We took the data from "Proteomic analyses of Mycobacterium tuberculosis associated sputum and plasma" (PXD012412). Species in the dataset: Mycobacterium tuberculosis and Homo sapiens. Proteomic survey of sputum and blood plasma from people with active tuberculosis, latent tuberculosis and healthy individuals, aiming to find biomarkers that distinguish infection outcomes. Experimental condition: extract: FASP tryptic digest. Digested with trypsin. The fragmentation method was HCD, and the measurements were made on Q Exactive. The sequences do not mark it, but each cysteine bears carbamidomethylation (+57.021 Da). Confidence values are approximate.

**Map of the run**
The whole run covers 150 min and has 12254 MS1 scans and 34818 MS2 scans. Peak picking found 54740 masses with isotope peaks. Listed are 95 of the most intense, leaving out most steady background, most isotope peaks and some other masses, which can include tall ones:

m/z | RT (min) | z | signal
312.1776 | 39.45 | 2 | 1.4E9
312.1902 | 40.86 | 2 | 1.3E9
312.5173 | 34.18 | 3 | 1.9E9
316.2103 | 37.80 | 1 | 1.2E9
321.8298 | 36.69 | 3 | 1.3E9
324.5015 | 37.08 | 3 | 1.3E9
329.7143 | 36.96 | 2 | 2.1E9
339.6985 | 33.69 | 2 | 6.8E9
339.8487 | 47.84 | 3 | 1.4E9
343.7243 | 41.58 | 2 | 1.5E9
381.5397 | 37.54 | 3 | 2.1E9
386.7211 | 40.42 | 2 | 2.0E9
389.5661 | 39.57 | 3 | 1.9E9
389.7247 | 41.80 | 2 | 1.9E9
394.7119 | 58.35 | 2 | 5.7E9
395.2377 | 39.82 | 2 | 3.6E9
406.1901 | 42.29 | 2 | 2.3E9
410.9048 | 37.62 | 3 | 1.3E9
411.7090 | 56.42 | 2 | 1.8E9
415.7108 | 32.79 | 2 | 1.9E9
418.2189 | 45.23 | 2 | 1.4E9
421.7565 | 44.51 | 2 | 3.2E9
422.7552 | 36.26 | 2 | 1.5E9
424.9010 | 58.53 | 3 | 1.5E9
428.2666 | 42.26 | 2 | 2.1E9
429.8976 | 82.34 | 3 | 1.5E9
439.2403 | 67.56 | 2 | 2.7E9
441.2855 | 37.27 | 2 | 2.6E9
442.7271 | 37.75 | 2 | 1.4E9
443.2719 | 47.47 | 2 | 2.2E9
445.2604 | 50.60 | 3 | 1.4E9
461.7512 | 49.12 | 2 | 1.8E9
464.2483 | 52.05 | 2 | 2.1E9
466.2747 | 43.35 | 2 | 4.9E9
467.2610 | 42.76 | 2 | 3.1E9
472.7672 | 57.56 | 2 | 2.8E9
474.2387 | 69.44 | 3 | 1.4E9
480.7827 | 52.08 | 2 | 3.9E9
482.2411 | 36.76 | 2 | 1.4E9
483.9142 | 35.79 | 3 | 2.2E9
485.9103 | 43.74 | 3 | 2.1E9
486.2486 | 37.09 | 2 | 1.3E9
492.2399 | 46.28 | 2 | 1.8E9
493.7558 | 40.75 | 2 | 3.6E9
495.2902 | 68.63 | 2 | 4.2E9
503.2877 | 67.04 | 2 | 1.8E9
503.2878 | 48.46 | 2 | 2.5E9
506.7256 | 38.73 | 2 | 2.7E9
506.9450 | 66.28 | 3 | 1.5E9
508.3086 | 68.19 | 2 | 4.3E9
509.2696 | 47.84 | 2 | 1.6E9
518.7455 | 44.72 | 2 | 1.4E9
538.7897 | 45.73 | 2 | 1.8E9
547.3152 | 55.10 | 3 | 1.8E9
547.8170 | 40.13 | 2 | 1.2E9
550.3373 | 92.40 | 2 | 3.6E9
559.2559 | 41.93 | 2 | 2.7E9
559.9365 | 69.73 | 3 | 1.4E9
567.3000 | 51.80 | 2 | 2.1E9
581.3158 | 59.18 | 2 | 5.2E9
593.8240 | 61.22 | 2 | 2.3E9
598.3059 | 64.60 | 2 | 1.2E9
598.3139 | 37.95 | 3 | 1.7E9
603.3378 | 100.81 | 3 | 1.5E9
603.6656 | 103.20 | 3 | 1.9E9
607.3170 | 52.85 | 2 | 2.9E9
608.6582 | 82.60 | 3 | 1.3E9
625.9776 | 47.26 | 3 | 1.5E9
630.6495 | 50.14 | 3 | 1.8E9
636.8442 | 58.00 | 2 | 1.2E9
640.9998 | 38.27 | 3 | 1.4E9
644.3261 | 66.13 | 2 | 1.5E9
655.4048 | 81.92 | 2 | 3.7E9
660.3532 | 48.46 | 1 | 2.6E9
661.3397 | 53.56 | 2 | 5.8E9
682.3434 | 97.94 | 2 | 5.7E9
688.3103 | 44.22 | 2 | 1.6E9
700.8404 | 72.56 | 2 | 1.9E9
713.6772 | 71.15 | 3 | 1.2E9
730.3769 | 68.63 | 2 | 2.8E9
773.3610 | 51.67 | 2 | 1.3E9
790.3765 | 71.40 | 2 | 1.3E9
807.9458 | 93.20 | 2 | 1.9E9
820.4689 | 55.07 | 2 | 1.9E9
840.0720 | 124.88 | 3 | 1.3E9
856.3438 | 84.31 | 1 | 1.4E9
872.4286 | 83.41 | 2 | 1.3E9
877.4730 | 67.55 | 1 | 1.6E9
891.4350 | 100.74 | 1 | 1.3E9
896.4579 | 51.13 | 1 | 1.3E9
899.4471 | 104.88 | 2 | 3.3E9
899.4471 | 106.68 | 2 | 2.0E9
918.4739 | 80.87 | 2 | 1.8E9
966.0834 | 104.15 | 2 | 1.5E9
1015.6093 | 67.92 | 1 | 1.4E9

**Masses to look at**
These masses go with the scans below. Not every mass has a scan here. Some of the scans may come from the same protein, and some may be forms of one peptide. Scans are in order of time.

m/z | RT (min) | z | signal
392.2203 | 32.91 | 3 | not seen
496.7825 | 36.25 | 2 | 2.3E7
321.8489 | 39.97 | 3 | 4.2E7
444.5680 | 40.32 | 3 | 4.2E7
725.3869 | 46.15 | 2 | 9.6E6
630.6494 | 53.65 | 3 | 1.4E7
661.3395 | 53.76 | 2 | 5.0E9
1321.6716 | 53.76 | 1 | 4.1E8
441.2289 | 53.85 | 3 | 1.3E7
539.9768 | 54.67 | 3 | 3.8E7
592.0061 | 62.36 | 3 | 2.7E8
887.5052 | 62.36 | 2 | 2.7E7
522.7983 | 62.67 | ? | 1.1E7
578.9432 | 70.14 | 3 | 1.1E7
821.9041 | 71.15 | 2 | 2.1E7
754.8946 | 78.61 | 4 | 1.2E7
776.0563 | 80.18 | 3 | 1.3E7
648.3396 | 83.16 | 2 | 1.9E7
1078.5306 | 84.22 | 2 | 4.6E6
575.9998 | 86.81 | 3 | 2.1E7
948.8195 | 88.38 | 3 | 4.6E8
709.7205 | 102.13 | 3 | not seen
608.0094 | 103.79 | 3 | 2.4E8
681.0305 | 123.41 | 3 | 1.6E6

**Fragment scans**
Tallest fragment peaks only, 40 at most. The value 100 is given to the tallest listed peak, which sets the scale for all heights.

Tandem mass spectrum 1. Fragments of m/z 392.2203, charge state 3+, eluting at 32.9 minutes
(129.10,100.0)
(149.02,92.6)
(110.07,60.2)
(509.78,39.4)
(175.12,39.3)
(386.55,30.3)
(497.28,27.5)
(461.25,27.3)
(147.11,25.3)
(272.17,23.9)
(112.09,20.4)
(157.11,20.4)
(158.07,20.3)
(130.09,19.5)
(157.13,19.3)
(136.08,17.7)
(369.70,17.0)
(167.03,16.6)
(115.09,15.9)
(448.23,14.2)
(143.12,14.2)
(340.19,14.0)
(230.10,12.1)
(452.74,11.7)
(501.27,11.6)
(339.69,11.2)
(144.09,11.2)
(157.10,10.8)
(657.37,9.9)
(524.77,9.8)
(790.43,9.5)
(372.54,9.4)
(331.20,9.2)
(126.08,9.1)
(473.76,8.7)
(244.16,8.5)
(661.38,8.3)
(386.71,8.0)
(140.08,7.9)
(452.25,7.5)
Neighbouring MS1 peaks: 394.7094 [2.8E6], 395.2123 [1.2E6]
Assignment: RPPGGGRPQPR (99%)
Peaks accounted for: 112.09 (imm R-NH3); 157.11 (y1-H2O); 175.12 (y1); 272.17 (y2); 339.69 (b7²⁺); 386.55 (prec-NH3³⁺); 448.23 (b5-NH3); 452.25 (b9²⁺); 452.74 (y9-NH3²⁺); 461.25 (y9²⁺); 497.28 (y4); 501.27 (y10-NH3²⁺); 509.78 (y10²⁺)

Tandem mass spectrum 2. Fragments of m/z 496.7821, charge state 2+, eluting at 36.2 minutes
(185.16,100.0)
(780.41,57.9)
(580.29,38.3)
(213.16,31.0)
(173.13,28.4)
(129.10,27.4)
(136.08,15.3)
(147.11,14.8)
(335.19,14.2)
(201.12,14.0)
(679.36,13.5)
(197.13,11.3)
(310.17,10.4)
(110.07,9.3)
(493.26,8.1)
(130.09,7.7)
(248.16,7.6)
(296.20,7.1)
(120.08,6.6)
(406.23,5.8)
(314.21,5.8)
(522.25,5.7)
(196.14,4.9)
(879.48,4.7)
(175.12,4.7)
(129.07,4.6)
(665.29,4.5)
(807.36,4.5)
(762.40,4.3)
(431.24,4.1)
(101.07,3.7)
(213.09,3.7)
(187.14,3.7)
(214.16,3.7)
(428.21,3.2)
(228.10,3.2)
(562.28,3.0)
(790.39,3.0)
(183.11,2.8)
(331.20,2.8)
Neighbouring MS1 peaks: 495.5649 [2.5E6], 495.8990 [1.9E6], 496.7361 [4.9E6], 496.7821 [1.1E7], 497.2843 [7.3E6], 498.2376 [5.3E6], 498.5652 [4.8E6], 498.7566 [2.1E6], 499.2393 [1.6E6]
Assignment: LVTVSSASTK (99%)
Peaks accounted for: 129.10 (y1-H2O); 130.09 (y1-NH3); 147.11 (y1); 173.13 (internal-VT-CO); 183.11 (internal-VT-H2O); 185.16 (a2); 201.12 (internal-VT); 213.16 (b2); 248.16 (y2); 296.20 (b3-H2O); 314.21 (b3); 335.19 (y3); 406.23 (y4); 431.24 (y9-H2O²⁺); 493.26 (y5); 562.28 (y6-H2O); 580.29 (y6); 679.36 (y7); 762.40 (y8-H2O); 780.41 (y8); 879.48 (y9)

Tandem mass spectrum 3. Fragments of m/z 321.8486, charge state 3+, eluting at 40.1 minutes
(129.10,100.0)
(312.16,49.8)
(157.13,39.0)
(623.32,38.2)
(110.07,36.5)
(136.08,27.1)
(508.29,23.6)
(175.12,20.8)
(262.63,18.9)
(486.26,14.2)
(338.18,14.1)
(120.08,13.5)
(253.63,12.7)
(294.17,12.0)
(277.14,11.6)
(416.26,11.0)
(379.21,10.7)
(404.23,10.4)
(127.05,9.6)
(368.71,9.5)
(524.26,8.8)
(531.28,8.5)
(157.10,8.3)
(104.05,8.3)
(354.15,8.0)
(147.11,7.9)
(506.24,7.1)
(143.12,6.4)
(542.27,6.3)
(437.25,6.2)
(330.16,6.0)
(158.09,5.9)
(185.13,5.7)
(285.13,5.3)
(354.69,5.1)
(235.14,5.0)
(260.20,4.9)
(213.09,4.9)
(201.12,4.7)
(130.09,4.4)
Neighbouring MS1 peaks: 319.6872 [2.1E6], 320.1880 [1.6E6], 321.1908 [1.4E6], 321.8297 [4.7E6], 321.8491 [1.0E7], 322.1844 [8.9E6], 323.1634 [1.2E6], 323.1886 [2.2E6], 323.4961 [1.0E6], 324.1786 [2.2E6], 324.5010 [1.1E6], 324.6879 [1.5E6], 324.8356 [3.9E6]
Assignment: GVALHRPDV (99%)
Peaks accounted for: 110.07 (imm H); 129.10 (a2); 157.10 (b2); 157.13 (internal-AL-CO); 185.13 (internal-AL); 213.09 (internal-PD); 294.17 (internal-HR); 312.16 (y5²⁺); 330.16 (y3); 368.71 (y6²⁺); 404.23 (y7²⁺); 486.26 (y4); 506.24 (internal-HRPD); 623.32 (y5)

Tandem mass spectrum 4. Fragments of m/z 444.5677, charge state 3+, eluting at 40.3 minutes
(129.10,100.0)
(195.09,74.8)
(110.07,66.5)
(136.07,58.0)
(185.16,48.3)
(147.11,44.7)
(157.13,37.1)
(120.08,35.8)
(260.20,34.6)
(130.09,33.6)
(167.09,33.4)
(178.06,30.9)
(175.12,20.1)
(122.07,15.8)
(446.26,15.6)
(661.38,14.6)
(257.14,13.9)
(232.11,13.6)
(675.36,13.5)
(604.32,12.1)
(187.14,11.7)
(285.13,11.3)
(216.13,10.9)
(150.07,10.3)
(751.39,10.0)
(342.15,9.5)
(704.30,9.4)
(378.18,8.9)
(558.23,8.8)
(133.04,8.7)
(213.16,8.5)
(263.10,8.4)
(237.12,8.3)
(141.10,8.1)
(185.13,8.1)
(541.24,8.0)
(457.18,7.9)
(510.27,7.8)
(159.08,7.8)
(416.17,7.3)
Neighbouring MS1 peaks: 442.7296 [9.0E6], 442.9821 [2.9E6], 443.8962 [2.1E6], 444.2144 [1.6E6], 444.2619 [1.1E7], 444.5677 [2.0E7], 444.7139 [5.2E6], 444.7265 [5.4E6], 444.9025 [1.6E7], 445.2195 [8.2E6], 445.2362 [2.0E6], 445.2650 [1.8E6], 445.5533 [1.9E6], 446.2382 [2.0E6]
Assignment: GHFDTLSKGELK (99%)
Peaks accounted for: 110.07 (imm H); 120.08 (imm F); 129.10 (y1-H2O); 130.09 (y1-NH3); 147.11 (y1); 167.09 (a2); 195.09 (b2); 216.13 (internal-SK); 257.14 (internal-HF-CO); 260.20 (y2); 263.10 (internal-FD); 285.13 (internal-HF); 342.15 (b3); 446.26 (y4); 457.18 (b4); 558.23 (b5); 661.38 (y6)

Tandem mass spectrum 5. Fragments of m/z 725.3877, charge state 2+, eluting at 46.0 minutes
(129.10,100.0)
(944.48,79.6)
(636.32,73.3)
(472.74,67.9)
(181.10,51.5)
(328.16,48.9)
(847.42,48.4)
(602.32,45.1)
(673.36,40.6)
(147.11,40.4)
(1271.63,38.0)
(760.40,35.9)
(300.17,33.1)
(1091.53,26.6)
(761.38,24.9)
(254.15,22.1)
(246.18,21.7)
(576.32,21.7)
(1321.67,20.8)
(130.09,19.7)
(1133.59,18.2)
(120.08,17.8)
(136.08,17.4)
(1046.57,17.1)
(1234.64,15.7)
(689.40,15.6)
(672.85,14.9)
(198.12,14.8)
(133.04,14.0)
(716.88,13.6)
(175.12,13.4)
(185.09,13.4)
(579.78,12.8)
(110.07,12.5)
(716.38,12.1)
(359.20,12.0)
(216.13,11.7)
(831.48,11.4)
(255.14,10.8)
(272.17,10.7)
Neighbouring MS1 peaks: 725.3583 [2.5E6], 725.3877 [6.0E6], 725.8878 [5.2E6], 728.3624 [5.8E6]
Assignment: KSTSGGTAALGCLVK (99%)
Peaks accounted for: 129.10 (y1-H2O); 130.09 (y1-NH3); 133.04 (imm C(cam)); 147.11 (y1); 198.12 (b2-H2O); 216.13 (b2); 246.18 (y2); 576.32 (y5); 689.40 (y6); 716.38 (prec-H2O²⁺); 716.88 (prec-NH3²⁺); 761.38 (b9); 831.48 (y8); 1046.57 (y11); 1133.59 (y12); 1234.64 (y13); 1321.67 (y14)

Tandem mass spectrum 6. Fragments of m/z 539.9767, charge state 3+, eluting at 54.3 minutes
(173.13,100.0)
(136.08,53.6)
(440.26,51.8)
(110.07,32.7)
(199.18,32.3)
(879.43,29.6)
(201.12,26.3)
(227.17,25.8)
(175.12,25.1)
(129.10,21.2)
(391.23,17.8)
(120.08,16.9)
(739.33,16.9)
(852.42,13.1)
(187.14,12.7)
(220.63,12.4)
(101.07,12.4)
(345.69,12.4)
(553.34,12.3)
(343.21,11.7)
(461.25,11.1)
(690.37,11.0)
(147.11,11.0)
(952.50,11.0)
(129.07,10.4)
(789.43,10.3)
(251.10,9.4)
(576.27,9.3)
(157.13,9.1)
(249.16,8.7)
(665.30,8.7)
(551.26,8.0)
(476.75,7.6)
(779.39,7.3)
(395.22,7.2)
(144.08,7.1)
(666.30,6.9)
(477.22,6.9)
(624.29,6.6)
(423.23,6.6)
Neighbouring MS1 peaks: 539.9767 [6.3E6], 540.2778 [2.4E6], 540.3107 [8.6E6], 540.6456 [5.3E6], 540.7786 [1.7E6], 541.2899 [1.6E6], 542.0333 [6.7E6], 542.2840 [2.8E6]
Assignment: ALHRPDVYLLPPAR (99%)
Peaks accounted for: 110.07 (imm H); 136.08 (imm Y); 157.13 (a2); 175.12 (y1); 220.63 (y4²⁺); 343.21 (y3); 345.69 (b6²⁺); 395.22 (b7²⁺); 423.23 (y4-NH3); 440.26 (y4); 476.75 (b8²⁺); 553.34 (y5); 690.37 (b6); 789.43 (b7); 952.50 (b8)

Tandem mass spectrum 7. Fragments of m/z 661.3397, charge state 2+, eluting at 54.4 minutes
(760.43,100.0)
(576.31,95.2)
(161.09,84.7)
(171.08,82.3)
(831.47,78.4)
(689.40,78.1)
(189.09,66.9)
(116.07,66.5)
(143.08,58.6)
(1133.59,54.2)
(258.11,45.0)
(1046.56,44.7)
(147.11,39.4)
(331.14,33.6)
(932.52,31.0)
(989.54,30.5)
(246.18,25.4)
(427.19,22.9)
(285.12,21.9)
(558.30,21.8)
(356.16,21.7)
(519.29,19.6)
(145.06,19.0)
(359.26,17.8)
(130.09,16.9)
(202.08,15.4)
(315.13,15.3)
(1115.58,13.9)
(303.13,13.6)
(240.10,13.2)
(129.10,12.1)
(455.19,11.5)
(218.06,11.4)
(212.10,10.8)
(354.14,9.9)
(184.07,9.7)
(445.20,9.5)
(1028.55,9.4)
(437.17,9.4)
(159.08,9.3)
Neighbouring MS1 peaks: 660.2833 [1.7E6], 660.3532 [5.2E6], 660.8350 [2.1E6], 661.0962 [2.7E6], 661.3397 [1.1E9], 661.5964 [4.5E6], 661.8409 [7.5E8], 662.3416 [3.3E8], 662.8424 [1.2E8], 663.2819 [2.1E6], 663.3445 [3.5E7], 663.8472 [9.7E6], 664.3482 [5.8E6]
Compared with scan 5, this peptide measures about 128.10 Da lighter. Recurring here: that scan's y1, y2, y5, y6, y8, y11 and y12.
Assignment: STSGGTAALGCLVK (99%)
Peaks accounted for: 129.10 (y1-H2O); 130.09 (y1-NH3); 143.08 (internal-AA); 145.06 (internal-SG); 147.11 (y1); 159.08 (internal-GT); 161.09 (a2); 171.08 (b2-H2O); 184.07 (internal-SGG-H2O); 189.09 (b2); 202.08 (internal-SGG); 218.06 (internal-GC); 246.18 (y2); 258.11 (b3-H2O); 303.13 (internal-TSGG); 315.13 (b4-H2O); 331.14 (internal-LGC); 359.26 (y3); 519.29 (y4); 558.30 (y12-H2O²⁺); 576.31 (y5); 689.40 (y6); 760.43 (y7); 831.47 (y8); 932.52 (y9); 989.54 (y10); 1028.55 (y11-H2O); 1046.56 (y11); 1115.58 (y12-H2O); 1133.59 (y12)

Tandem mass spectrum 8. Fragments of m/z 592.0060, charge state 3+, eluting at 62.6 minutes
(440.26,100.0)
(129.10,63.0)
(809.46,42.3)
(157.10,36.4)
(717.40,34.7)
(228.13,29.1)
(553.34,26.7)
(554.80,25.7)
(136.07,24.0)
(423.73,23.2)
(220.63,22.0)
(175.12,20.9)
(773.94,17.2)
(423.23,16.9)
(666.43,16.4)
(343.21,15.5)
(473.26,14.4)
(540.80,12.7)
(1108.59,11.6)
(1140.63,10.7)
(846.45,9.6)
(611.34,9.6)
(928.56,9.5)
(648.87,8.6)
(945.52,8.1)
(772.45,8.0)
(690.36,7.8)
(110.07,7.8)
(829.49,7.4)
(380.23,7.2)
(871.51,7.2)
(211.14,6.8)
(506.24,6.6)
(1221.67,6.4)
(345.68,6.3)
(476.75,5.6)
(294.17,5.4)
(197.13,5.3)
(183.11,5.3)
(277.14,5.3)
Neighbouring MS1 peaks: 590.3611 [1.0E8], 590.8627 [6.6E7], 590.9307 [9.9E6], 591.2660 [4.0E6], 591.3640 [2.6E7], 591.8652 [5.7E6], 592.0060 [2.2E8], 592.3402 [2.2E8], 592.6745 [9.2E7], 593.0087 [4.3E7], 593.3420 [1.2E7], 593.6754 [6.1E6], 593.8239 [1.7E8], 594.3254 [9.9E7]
Relative to scan 6, the neutral mass is about 156.09 Da heavier. The peaks in common include scan 6's y1, y3, y4, y4²⁺ and y5. Shifted by that mass, divided by the ion's charge: scan 6's b6 to 846.45 (b8 here), b6²⁺ to 423.73 (b8²⁺ here), b7 to 945.52 (b9 here), b7²⁺ to 473.26 (b9²⁺ here), b8 to 1108.59 (b10 here).
Assignment: GVALHRPDVYLLPPAR (99%)
Peaks accounted for: 110.07 (imm H); 129.10 (a2); 136.07 (imm Y); 157.10 (b2); 175.12 (y1); 211.14 (internal-LP); 220.63 (y4²⁺); 228.13 (b3); 294.17 (internal-HR); 343.21 (y3); 423.23 (y4-NH3); 423.73 (b8²⁺); 440.26 (y4); 473.26 (b9²⁺); 506.24 (internal-HRPD); 553.34 (y5); 554.80 (b10²⁺); 611.34 (b11²⁺); 648.87 (y11²⁺); 666.43 (y6); 717.40 (y12²⁺); 773.94 (y13²⁺); 809.46 (y14²⁺); 829.49 (y7); 846.45 (b8); 928.56 (y8); 945.52 (b9); 1108.59 (b10); 1140.63 (y10); 1221.67 (b11)

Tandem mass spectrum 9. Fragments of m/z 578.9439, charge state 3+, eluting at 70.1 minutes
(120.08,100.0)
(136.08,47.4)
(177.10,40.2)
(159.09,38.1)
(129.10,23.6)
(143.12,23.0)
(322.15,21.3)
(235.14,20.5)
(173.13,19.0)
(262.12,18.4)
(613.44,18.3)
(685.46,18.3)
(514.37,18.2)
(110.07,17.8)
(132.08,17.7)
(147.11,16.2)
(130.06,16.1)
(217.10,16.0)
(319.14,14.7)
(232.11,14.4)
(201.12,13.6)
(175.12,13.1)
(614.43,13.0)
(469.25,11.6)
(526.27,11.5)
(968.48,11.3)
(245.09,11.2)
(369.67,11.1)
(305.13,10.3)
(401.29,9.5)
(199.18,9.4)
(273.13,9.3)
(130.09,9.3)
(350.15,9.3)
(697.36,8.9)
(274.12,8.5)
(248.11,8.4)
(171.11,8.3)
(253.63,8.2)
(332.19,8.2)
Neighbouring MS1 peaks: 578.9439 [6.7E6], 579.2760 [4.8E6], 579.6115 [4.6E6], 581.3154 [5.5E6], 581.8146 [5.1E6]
Assignment: unknown

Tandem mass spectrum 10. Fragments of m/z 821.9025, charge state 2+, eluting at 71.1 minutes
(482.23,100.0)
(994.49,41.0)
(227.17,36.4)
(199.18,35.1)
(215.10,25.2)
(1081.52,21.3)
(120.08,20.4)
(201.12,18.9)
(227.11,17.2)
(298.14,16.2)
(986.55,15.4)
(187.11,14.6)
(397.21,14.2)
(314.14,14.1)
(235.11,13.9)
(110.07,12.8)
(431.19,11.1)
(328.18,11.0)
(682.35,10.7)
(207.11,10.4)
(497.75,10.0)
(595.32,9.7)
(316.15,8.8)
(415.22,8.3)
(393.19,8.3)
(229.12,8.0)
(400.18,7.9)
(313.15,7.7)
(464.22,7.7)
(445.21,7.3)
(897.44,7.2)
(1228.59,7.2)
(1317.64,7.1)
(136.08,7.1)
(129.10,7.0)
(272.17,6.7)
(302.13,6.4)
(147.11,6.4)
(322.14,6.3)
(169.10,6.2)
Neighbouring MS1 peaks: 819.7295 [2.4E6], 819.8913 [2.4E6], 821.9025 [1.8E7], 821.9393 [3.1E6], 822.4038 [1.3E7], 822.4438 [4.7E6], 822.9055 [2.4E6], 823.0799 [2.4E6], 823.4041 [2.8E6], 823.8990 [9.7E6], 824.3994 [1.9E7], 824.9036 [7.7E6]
Assignment: VDLSFSPSQSLPASHA (99%)
Peaks accounted for: 110.07 (imm H); 120.08 (imm F); 169.10 (internal-PA); 187.11 (a2); 201.12 (internal-LS); 207.11 (internal-SF-CO); 215.10 (b2); 227.11 (y2); 229.12 (internal-DL); 235.11 (internal-SF); 298.14 (internal-DLS-H2O); 313.15 (internal-PSQ); 314.14 (y3); 316.15 (internal-DLS); 322.14 (internal-SFS); 328.18 (b3); 393.19 (internal-PASH); 397.21 (b4-H2O); 400.18 (internal-SPSQ); 415.22 (b4); 464.22 (y5-H2O); 482.23 (y5); 497.75 (y10²⁺); 595.32 (y6); 682.35 (y7); 897.44 (y9); 994.49 (y10); 1081.52 (y11); 1228.59 (y12)

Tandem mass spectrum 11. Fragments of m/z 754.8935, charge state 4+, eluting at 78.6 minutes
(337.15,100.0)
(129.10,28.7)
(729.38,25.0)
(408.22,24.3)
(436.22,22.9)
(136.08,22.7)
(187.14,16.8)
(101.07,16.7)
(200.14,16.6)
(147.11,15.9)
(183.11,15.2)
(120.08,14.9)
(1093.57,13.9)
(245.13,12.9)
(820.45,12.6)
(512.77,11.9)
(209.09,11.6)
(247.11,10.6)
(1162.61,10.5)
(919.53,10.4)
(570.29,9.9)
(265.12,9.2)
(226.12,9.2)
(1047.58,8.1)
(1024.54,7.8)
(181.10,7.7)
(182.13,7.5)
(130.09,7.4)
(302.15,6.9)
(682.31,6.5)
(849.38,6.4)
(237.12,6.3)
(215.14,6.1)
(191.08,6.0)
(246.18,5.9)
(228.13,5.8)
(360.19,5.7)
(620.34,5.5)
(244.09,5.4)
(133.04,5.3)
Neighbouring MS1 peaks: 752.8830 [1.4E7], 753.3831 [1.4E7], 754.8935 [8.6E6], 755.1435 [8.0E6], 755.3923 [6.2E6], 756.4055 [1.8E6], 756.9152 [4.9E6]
Assignment: EPQVYTLPPSRDELTKN(deam)QVSLTCLVK (85%); or none of these (15%)
Peaks accounted for: 101.07 (imm Q); 129.10 (y1-H2O); 130.09 (y1-NH3); 133.04 (imm C(cam)); 136.08 (imm Y); 147.11 (y1); 187.14 (internal-TL-CO); 200.14 (internal-QV-CO); 209.09 (b2-H2O); 215.14 (internal-TL); 226.12 (internal-PQ); 228.13 (internal-QV); 237.12 (internal-YT-CO); 244.09 (internal-N(deam)Q); 246.18 (y2); 247.11 (internal-YT-H2O); 265.12 (internal-YT); 337.15 (b3-H2O); 436.22 (b4-H2O); 620.34 (y5); 682.31 (internal-PPSRDE); 729.38 (y19³⁺); 820.45 (y7); 919.53 (y8); 1047.58 (y9); 1093.57 (y19²⁺); 1162.61 (y10)

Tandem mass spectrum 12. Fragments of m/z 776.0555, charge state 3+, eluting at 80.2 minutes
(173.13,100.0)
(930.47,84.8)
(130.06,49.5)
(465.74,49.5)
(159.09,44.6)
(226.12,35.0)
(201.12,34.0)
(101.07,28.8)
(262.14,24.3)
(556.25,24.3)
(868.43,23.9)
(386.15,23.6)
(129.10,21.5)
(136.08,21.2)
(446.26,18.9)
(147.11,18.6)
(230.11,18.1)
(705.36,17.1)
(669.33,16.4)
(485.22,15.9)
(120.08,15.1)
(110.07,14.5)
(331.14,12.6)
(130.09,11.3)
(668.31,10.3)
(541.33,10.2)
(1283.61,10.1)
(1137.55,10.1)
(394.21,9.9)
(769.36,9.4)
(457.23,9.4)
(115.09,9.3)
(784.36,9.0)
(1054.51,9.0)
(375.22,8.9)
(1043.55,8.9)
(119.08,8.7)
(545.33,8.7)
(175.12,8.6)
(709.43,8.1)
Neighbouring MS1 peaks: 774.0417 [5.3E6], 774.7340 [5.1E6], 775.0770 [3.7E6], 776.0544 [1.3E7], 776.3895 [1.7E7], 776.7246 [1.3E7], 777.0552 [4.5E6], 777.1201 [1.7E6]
Assignment: SITCIHGVWTQLPQCVAIDK (99%)
Peaks accounted for: 101.07 (imm Q); 110.07 (imm H); 129.10 (y1-H2O); 130.09 (y1-NH3); 147.11 (y1); 159.09 (imm W); 173.13 (a2); 201.12 (b2); 226.12 (internal-PQ); 230.11 (internal-TQ); 262.14 (y2); 331.14 (internal-CVA); 375.22 (y3); 386.15 (internal-PQC); 446.26 (y4); 457.23 (y8-NH3²⁺); 465.74 (y8²⁺); 485.22 (internal-PQCV); 545.33 (y5); 556.25 (internal-PQCVA); 669.33 (internal-PQCVAI); 705.36 (y6); 769.36 (b7); 868.43 (b8); 930.47 (y8); 1043.55 (y9); 1054.51 (b9); 1137.55 (b10-H2O); 1283.61 (b11)

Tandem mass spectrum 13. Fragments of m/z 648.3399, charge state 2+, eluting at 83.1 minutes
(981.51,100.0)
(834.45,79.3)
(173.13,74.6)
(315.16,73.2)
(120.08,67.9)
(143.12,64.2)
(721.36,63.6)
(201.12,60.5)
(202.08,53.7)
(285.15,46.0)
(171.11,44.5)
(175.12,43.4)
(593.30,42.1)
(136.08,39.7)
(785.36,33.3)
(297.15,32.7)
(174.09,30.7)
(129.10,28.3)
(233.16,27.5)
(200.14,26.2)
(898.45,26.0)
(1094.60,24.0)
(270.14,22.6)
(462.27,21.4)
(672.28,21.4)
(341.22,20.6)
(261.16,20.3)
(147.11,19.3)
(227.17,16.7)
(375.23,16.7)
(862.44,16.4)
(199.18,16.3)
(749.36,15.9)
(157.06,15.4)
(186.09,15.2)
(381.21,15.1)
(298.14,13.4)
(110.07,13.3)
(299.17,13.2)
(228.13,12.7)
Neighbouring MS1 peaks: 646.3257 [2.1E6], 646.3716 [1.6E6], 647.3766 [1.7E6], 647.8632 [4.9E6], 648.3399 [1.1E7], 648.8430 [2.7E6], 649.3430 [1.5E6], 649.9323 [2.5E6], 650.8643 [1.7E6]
Assignment: VANLLLCMYAK (99%)
Peaks accounted for: 129.10 (y1-H2O); 136.08 (imm Y); 143.12 (a2); 147.11 (y1); 171.11 (b2); 200.14 (y2-H2O); 201.12 (y2-NH3); 285.15 (b3); 299.17 (internal-ANL); 341.22 (internal-NLL); 381.21 (y3); 672.28 (y5); 785.36 (y6); 898.45 (y7)

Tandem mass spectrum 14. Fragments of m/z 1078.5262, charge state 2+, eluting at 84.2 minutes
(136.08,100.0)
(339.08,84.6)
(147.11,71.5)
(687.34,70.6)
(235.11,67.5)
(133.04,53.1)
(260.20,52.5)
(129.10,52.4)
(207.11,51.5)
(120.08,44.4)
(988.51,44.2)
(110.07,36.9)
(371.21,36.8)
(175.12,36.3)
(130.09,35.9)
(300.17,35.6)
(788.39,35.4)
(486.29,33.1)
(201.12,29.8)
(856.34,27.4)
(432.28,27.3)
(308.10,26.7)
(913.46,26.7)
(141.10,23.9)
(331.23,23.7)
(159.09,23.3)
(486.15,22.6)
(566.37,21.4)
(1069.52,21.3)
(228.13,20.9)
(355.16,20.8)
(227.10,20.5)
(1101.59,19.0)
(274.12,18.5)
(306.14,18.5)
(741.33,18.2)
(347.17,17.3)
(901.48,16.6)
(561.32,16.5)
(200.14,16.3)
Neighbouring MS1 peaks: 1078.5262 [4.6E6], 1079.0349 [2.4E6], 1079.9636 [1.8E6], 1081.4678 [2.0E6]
Assignment: AYTNFDAERDALNIETAIK selected as M+1 (50%); or AYTNFDAERDALN(deam)IETAIK (10%); or AYTN(deam)FDAERDALNIETAIK (10%); or none of these (30%)
Fragments explained for the first candidate: 120.08 (imm F); 129.10 (y1-H2O); 130.09 (y1-NH3); 136.08 (imm Y); 147.11 (y1); 207.11 (a2); 235.11 (b2); 260.20 (y2); 331.23 (y3); 432.28 (y4); 561.32 (y5); 741.33 (b13²⁺); 1069.52 (prec-NH3²⁺)

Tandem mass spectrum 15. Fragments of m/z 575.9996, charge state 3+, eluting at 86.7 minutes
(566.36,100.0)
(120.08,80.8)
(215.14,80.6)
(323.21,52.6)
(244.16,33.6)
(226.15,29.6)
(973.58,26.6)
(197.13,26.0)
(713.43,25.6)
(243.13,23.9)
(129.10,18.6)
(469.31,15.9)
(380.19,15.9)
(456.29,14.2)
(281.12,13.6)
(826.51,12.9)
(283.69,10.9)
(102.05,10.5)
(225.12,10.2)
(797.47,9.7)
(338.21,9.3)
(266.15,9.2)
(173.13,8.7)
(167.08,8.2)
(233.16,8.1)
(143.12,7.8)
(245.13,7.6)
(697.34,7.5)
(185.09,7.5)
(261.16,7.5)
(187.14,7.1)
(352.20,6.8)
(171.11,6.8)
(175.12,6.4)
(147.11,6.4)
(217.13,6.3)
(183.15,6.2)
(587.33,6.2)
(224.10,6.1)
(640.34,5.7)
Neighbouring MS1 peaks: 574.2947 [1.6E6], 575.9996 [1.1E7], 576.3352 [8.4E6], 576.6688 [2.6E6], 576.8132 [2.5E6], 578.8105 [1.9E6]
Assignment: ELLGGPSVFLFPPKPK (75%); or ELLGGPSVFIFPPKPK (20%)
Leucine and isoleucine cannot be told apart here.
Fragments explained for the first candidate: 102.05 (a1); 120.08 (imm F); 129.10 (y1-H2O); 143.12 (internal-LG-CO); 147.11 (y1); 167.08 (internal-PS-H2O); 171.11 (internal-LG); 185.09 (internal-PS); 215.14 (a2); 217.13 (internal-FP-CO); 225.12 (b2-H2O); 226.15 (y2-H2O); 233.16 (internal-FL-CO); 243.13 (b2); 244.16 (y2); 245.13 (internal-FP); 261.16 (internal-FL); 283.69 (y5²⁺); 323.21 (internal-PPK); 338.21 (b3-H2O); 469.31 (y4); 566.36 (y5); 713.43 (y6); 826.51 (y7); 973.58 (y8)

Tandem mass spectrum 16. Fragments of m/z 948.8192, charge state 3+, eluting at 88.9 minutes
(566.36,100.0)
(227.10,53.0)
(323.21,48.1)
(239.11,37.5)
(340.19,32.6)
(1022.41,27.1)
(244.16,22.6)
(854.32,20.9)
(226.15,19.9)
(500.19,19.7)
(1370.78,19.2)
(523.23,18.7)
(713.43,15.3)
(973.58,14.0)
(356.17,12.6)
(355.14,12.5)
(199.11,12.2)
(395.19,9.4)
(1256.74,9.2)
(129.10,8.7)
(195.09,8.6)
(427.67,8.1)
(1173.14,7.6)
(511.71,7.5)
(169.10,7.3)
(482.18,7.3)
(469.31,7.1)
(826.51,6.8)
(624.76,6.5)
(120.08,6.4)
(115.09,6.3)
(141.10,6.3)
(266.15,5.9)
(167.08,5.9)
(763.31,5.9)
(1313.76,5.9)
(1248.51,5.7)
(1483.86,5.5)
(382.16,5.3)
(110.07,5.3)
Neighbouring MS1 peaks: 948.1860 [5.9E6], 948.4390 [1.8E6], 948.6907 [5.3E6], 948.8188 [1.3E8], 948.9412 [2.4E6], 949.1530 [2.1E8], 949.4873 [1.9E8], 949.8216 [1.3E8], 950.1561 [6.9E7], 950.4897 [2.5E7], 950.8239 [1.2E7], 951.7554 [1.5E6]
Assignment: THTCPPCPAPELLGGPSVFLFPPKPK (99%)
Peaks accounted for: 110.07 (imm H); 120.08 (imm F); 129.10 (y1-H2O); 141.10 (internal-PA-CO); 169.10 (internal-PA); 199.11 (internal-PE-CO); 226.15 (y2-H2O); 227.10 (internal-PE); 239.11 (b2); 244.16 (y2); 266.15 (internal-PAP); 323.21 (internal-PPK); 355.14 (internal-CPP); 395.19 (internal-PAPE); 427.67 (b7²⁺); 469.31 (y4); 482.18 (b4-H2O); 500.19 (b4); 511.71 (b9²⁺); 523.23 (internal-PPCPA); 566.36 (y5); 624.76 (b11²⁺); 713.43 (y6); 826.51 (y7); 854.32 (b7); 973.58 (y8); 1022.41 (b9); 1173.14 (y22²⁺); 1248.51 (b11); 1256.74 (y11); 1313.76 (y12); 1370.78 (y13); 1483.86 (y14)

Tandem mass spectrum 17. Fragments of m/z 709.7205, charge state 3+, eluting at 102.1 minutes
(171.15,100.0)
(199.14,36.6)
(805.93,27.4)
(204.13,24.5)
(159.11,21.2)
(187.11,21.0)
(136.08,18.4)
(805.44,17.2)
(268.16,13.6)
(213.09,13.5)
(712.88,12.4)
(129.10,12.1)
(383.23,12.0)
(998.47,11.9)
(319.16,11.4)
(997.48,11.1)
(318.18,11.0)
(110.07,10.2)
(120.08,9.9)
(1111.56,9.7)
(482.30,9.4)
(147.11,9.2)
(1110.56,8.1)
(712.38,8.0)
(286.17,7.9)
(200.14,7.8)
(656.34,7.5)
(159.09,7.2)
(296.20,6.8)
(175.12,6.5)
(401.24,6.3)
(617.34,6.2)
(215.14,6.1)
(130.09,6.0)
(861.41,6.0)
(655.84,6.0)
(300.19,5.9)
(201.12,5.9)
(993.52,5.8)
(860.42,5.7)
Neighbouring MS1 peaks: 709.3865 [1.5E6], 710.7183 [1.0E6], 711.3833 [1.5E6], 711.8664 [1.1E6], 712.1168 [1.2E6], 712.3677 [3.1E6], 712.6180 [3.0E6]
Assignment: YRVVSVLTVLHQDWLNGK (90%)
Peaks accounted for: 110.07 (imm H); 129.10 (y1-H2O); 130.09 (y1-NH3); 136.08 (imm Y); 147.11 (y1); 159.09 (imm W); 187.11 (y2-NH3); 204.13 (y2); 268.16 (internal-VVS-H2O); 286.17 (internal-VVS); 300.19 (internal-SVL); 318.18 (y3); 401.24 (internal-SVLT); 617.34 (y5); 655.84 (y11²⁺); 712.38 (y12²⁺); 712.88 (y12²⁺ 13C); 805.44 (y14²⁺); 805.93 (y14²⁺ 13C); 860.42 (y7); 997.48 (y8); 1110.56 (y9); 1111.56 (y9 13C)

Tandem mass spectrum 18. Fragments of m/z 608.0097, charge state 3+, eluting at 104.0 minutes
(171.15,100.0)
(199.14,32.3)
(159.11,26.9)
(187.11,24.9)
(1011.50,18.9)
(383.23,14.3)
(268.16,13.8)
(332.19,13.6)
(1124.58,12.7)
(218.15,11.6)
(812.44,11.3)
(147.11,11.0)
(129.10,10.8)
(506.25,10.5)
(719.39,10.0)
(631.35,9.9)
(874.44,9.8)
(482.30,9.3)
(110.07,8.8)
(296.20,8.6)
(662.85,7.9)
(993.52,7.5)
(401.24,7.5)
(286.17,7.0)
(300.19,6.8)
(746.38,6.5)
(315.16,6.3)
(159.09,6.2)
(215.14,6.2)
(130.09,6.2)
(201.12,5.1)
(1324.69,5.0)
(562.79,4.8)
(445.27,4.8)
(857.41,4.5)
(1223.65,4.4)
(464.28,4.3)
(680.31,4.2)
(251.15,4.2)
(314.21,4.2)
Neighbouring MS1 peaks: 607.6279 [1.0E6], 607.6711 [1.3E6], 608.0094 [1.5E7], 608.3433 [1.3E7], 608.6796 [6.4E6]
Assignment: unassigned

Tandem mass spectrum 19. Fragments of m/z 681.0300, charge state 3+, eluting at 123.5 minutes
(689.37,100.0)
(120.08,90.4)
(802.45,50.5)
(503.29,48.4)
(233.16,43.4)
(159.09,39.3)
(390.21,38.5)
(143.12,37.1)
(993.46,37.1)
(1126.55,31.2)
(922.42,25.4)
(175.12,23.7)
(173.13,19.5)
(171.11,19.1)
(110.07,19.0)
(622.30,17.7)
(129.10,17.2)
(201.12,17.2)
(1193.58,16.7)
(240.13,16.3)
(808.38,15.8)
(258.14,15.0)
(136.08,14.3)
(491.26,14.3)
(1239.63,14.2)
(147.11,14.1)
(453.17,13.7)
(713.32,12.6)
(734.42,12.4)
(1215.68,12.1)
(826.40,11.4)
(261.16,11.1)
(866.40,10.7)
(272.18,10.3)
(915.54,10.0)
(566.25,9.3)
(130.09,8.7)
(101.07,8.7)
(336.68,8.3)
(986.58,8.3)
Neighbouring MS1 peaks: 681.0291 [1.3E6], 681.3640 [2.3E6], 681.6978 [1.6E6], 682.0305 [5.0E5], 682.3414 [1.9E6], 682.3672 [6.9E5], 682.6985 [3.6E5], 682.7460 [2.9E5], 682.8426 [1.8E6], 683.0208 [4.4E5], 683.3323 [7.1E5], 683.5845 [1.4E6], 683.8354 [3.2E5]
Assignment: FIDEAHITQALIWLSQR (99%)
Peaks accounted for: 101.07 (imm Q); 110.07 (imm H); 120.08 (imm F); 159.09 (imm W); 173.13 (internal-LS-CO); 175.12 (y1); 201.12 (internal-LS); 233.16 (a2); 261.16 (b2); 336.68 (y5-NH3²⁺); 390.21 (y3); 453.17 (internal-DEAH); 503.29 (y4); 689.37 (y5); 713.32 (b6); 802.45 (y6); 826.40 (b7); 915.54 (y7); 986.58 (y8); 1126.55 (b10); 1215.68 (y10); 1239.63 (b11)

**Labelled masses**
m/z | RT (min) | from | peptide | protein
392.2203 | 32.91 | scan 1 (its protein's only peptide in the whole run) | RPPGGGRPQPR | NPDC1 (rests on one peptide)
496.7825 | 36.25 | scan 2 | LVTVSSASTK | Immunoglobulin gamma-1 heavy chain (P0DOX5)
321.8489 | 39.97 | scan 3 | GVALHRPDV | IGHM (or a close relative)
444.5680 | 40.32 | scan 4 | GHFDTLSKGELK | S100A12
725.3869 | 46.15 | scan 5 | KSTSGGTAALGCLVK | Immunoglobulin gamma-1 heavy chain (P0DOX5) (or a close relative)
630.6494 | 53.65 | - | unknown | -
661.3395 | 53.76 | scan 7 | STSGGTAALGCLVK | Immunoglobulin gamma-1 heavy chain (P0DOX5) (or a close relative)
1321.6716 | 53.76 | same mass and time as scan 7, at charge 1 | STSGGTAALGCLVK | Immunoglobulin gamma-1 heavy chain (P0DOX5) (or a close relative)
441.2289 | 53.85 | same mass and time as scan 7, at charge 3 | STSGGTAALGCLVK | Immunoglobulin gamma-1 heavy chain (P0DOX5) (or a close relative)
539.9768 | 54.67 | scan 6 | ALHRPDVYLLPPAR | IGHM (or a close relative)
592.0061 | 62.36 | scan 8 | GVALHRPDVYLLPPAR | IGHM (or a close relative)
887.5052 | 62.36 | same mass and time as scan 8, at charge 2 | GVALHRPDVYLLPPAR | IGHM (or a close relative)
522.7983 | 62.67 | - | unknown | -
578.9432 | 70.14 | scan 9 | unknown | -
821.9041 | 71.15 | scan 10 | VDLSFSPSQSLPASHA | A2M
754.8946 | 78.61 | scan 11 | EPQVYTLPPSRDELTKN(deam)QVSLTCLVK | Immunoglobulin gamma-1 heavy chain (P0DOX5) (or a close relative)
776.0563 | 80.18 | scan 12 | SITCIHGVWTQLPQCVAIDK | CFH
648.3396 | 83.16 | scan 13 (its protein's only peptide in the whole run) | VANLLLCMYAK | LAMTOR2 (rests on one peptide)
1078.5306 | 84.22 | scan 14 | AYTNFDAERDALNIETAIK selected as M+1 (uncertain) | ANXA2 (or a close relative), if the peptide is right
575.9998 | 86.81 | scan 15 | ELLGGPSVFLFPPKPK (I or L uncertain) | Immunoglobulin gamma-1 heavy chain (P0DOX5) (or a close relative)
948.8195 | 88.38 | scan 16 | THTCPPCPAPELLGGPSVFLFPPKPK | Immunoglobulin gamma-1 heavy chain (P0DOX5) (or a close relative)
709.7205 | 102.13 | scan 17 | YRVVSVLTVLHQDWLNGK | Immunoglobulin gamma-1 heavy chain (P0DOX5) (or a close relative)
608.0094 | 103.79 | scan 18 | unknown | -
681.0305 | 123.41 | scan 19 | FIDEAHITQALIWLSQR | A2M

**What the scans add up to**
- Scans 2, 5, 7, 11, 15, 16 and 17: 7 peptides of Immunoglobulin gamma-1 heavy chain (P0DOX5). These scans cover residues 114-123, 135-149, 225-250, 302-319 and 347-372 of its 449 residues. 6 of the peptides could also come from a close relative.
- Scans 3, 6 and 8: 3 peptides of Immunoglobulin heavy constant mu (IGHM, P01871). These scans cover residues 323-338 of its 474 residues. Each could also come from a close relative.
- Scans 10 and 19: 2 peptides of Alpha-2-macroglobulin (A2M, P01023). These scans cover residues 568-583 and 1057-1073 of its 1474 residues.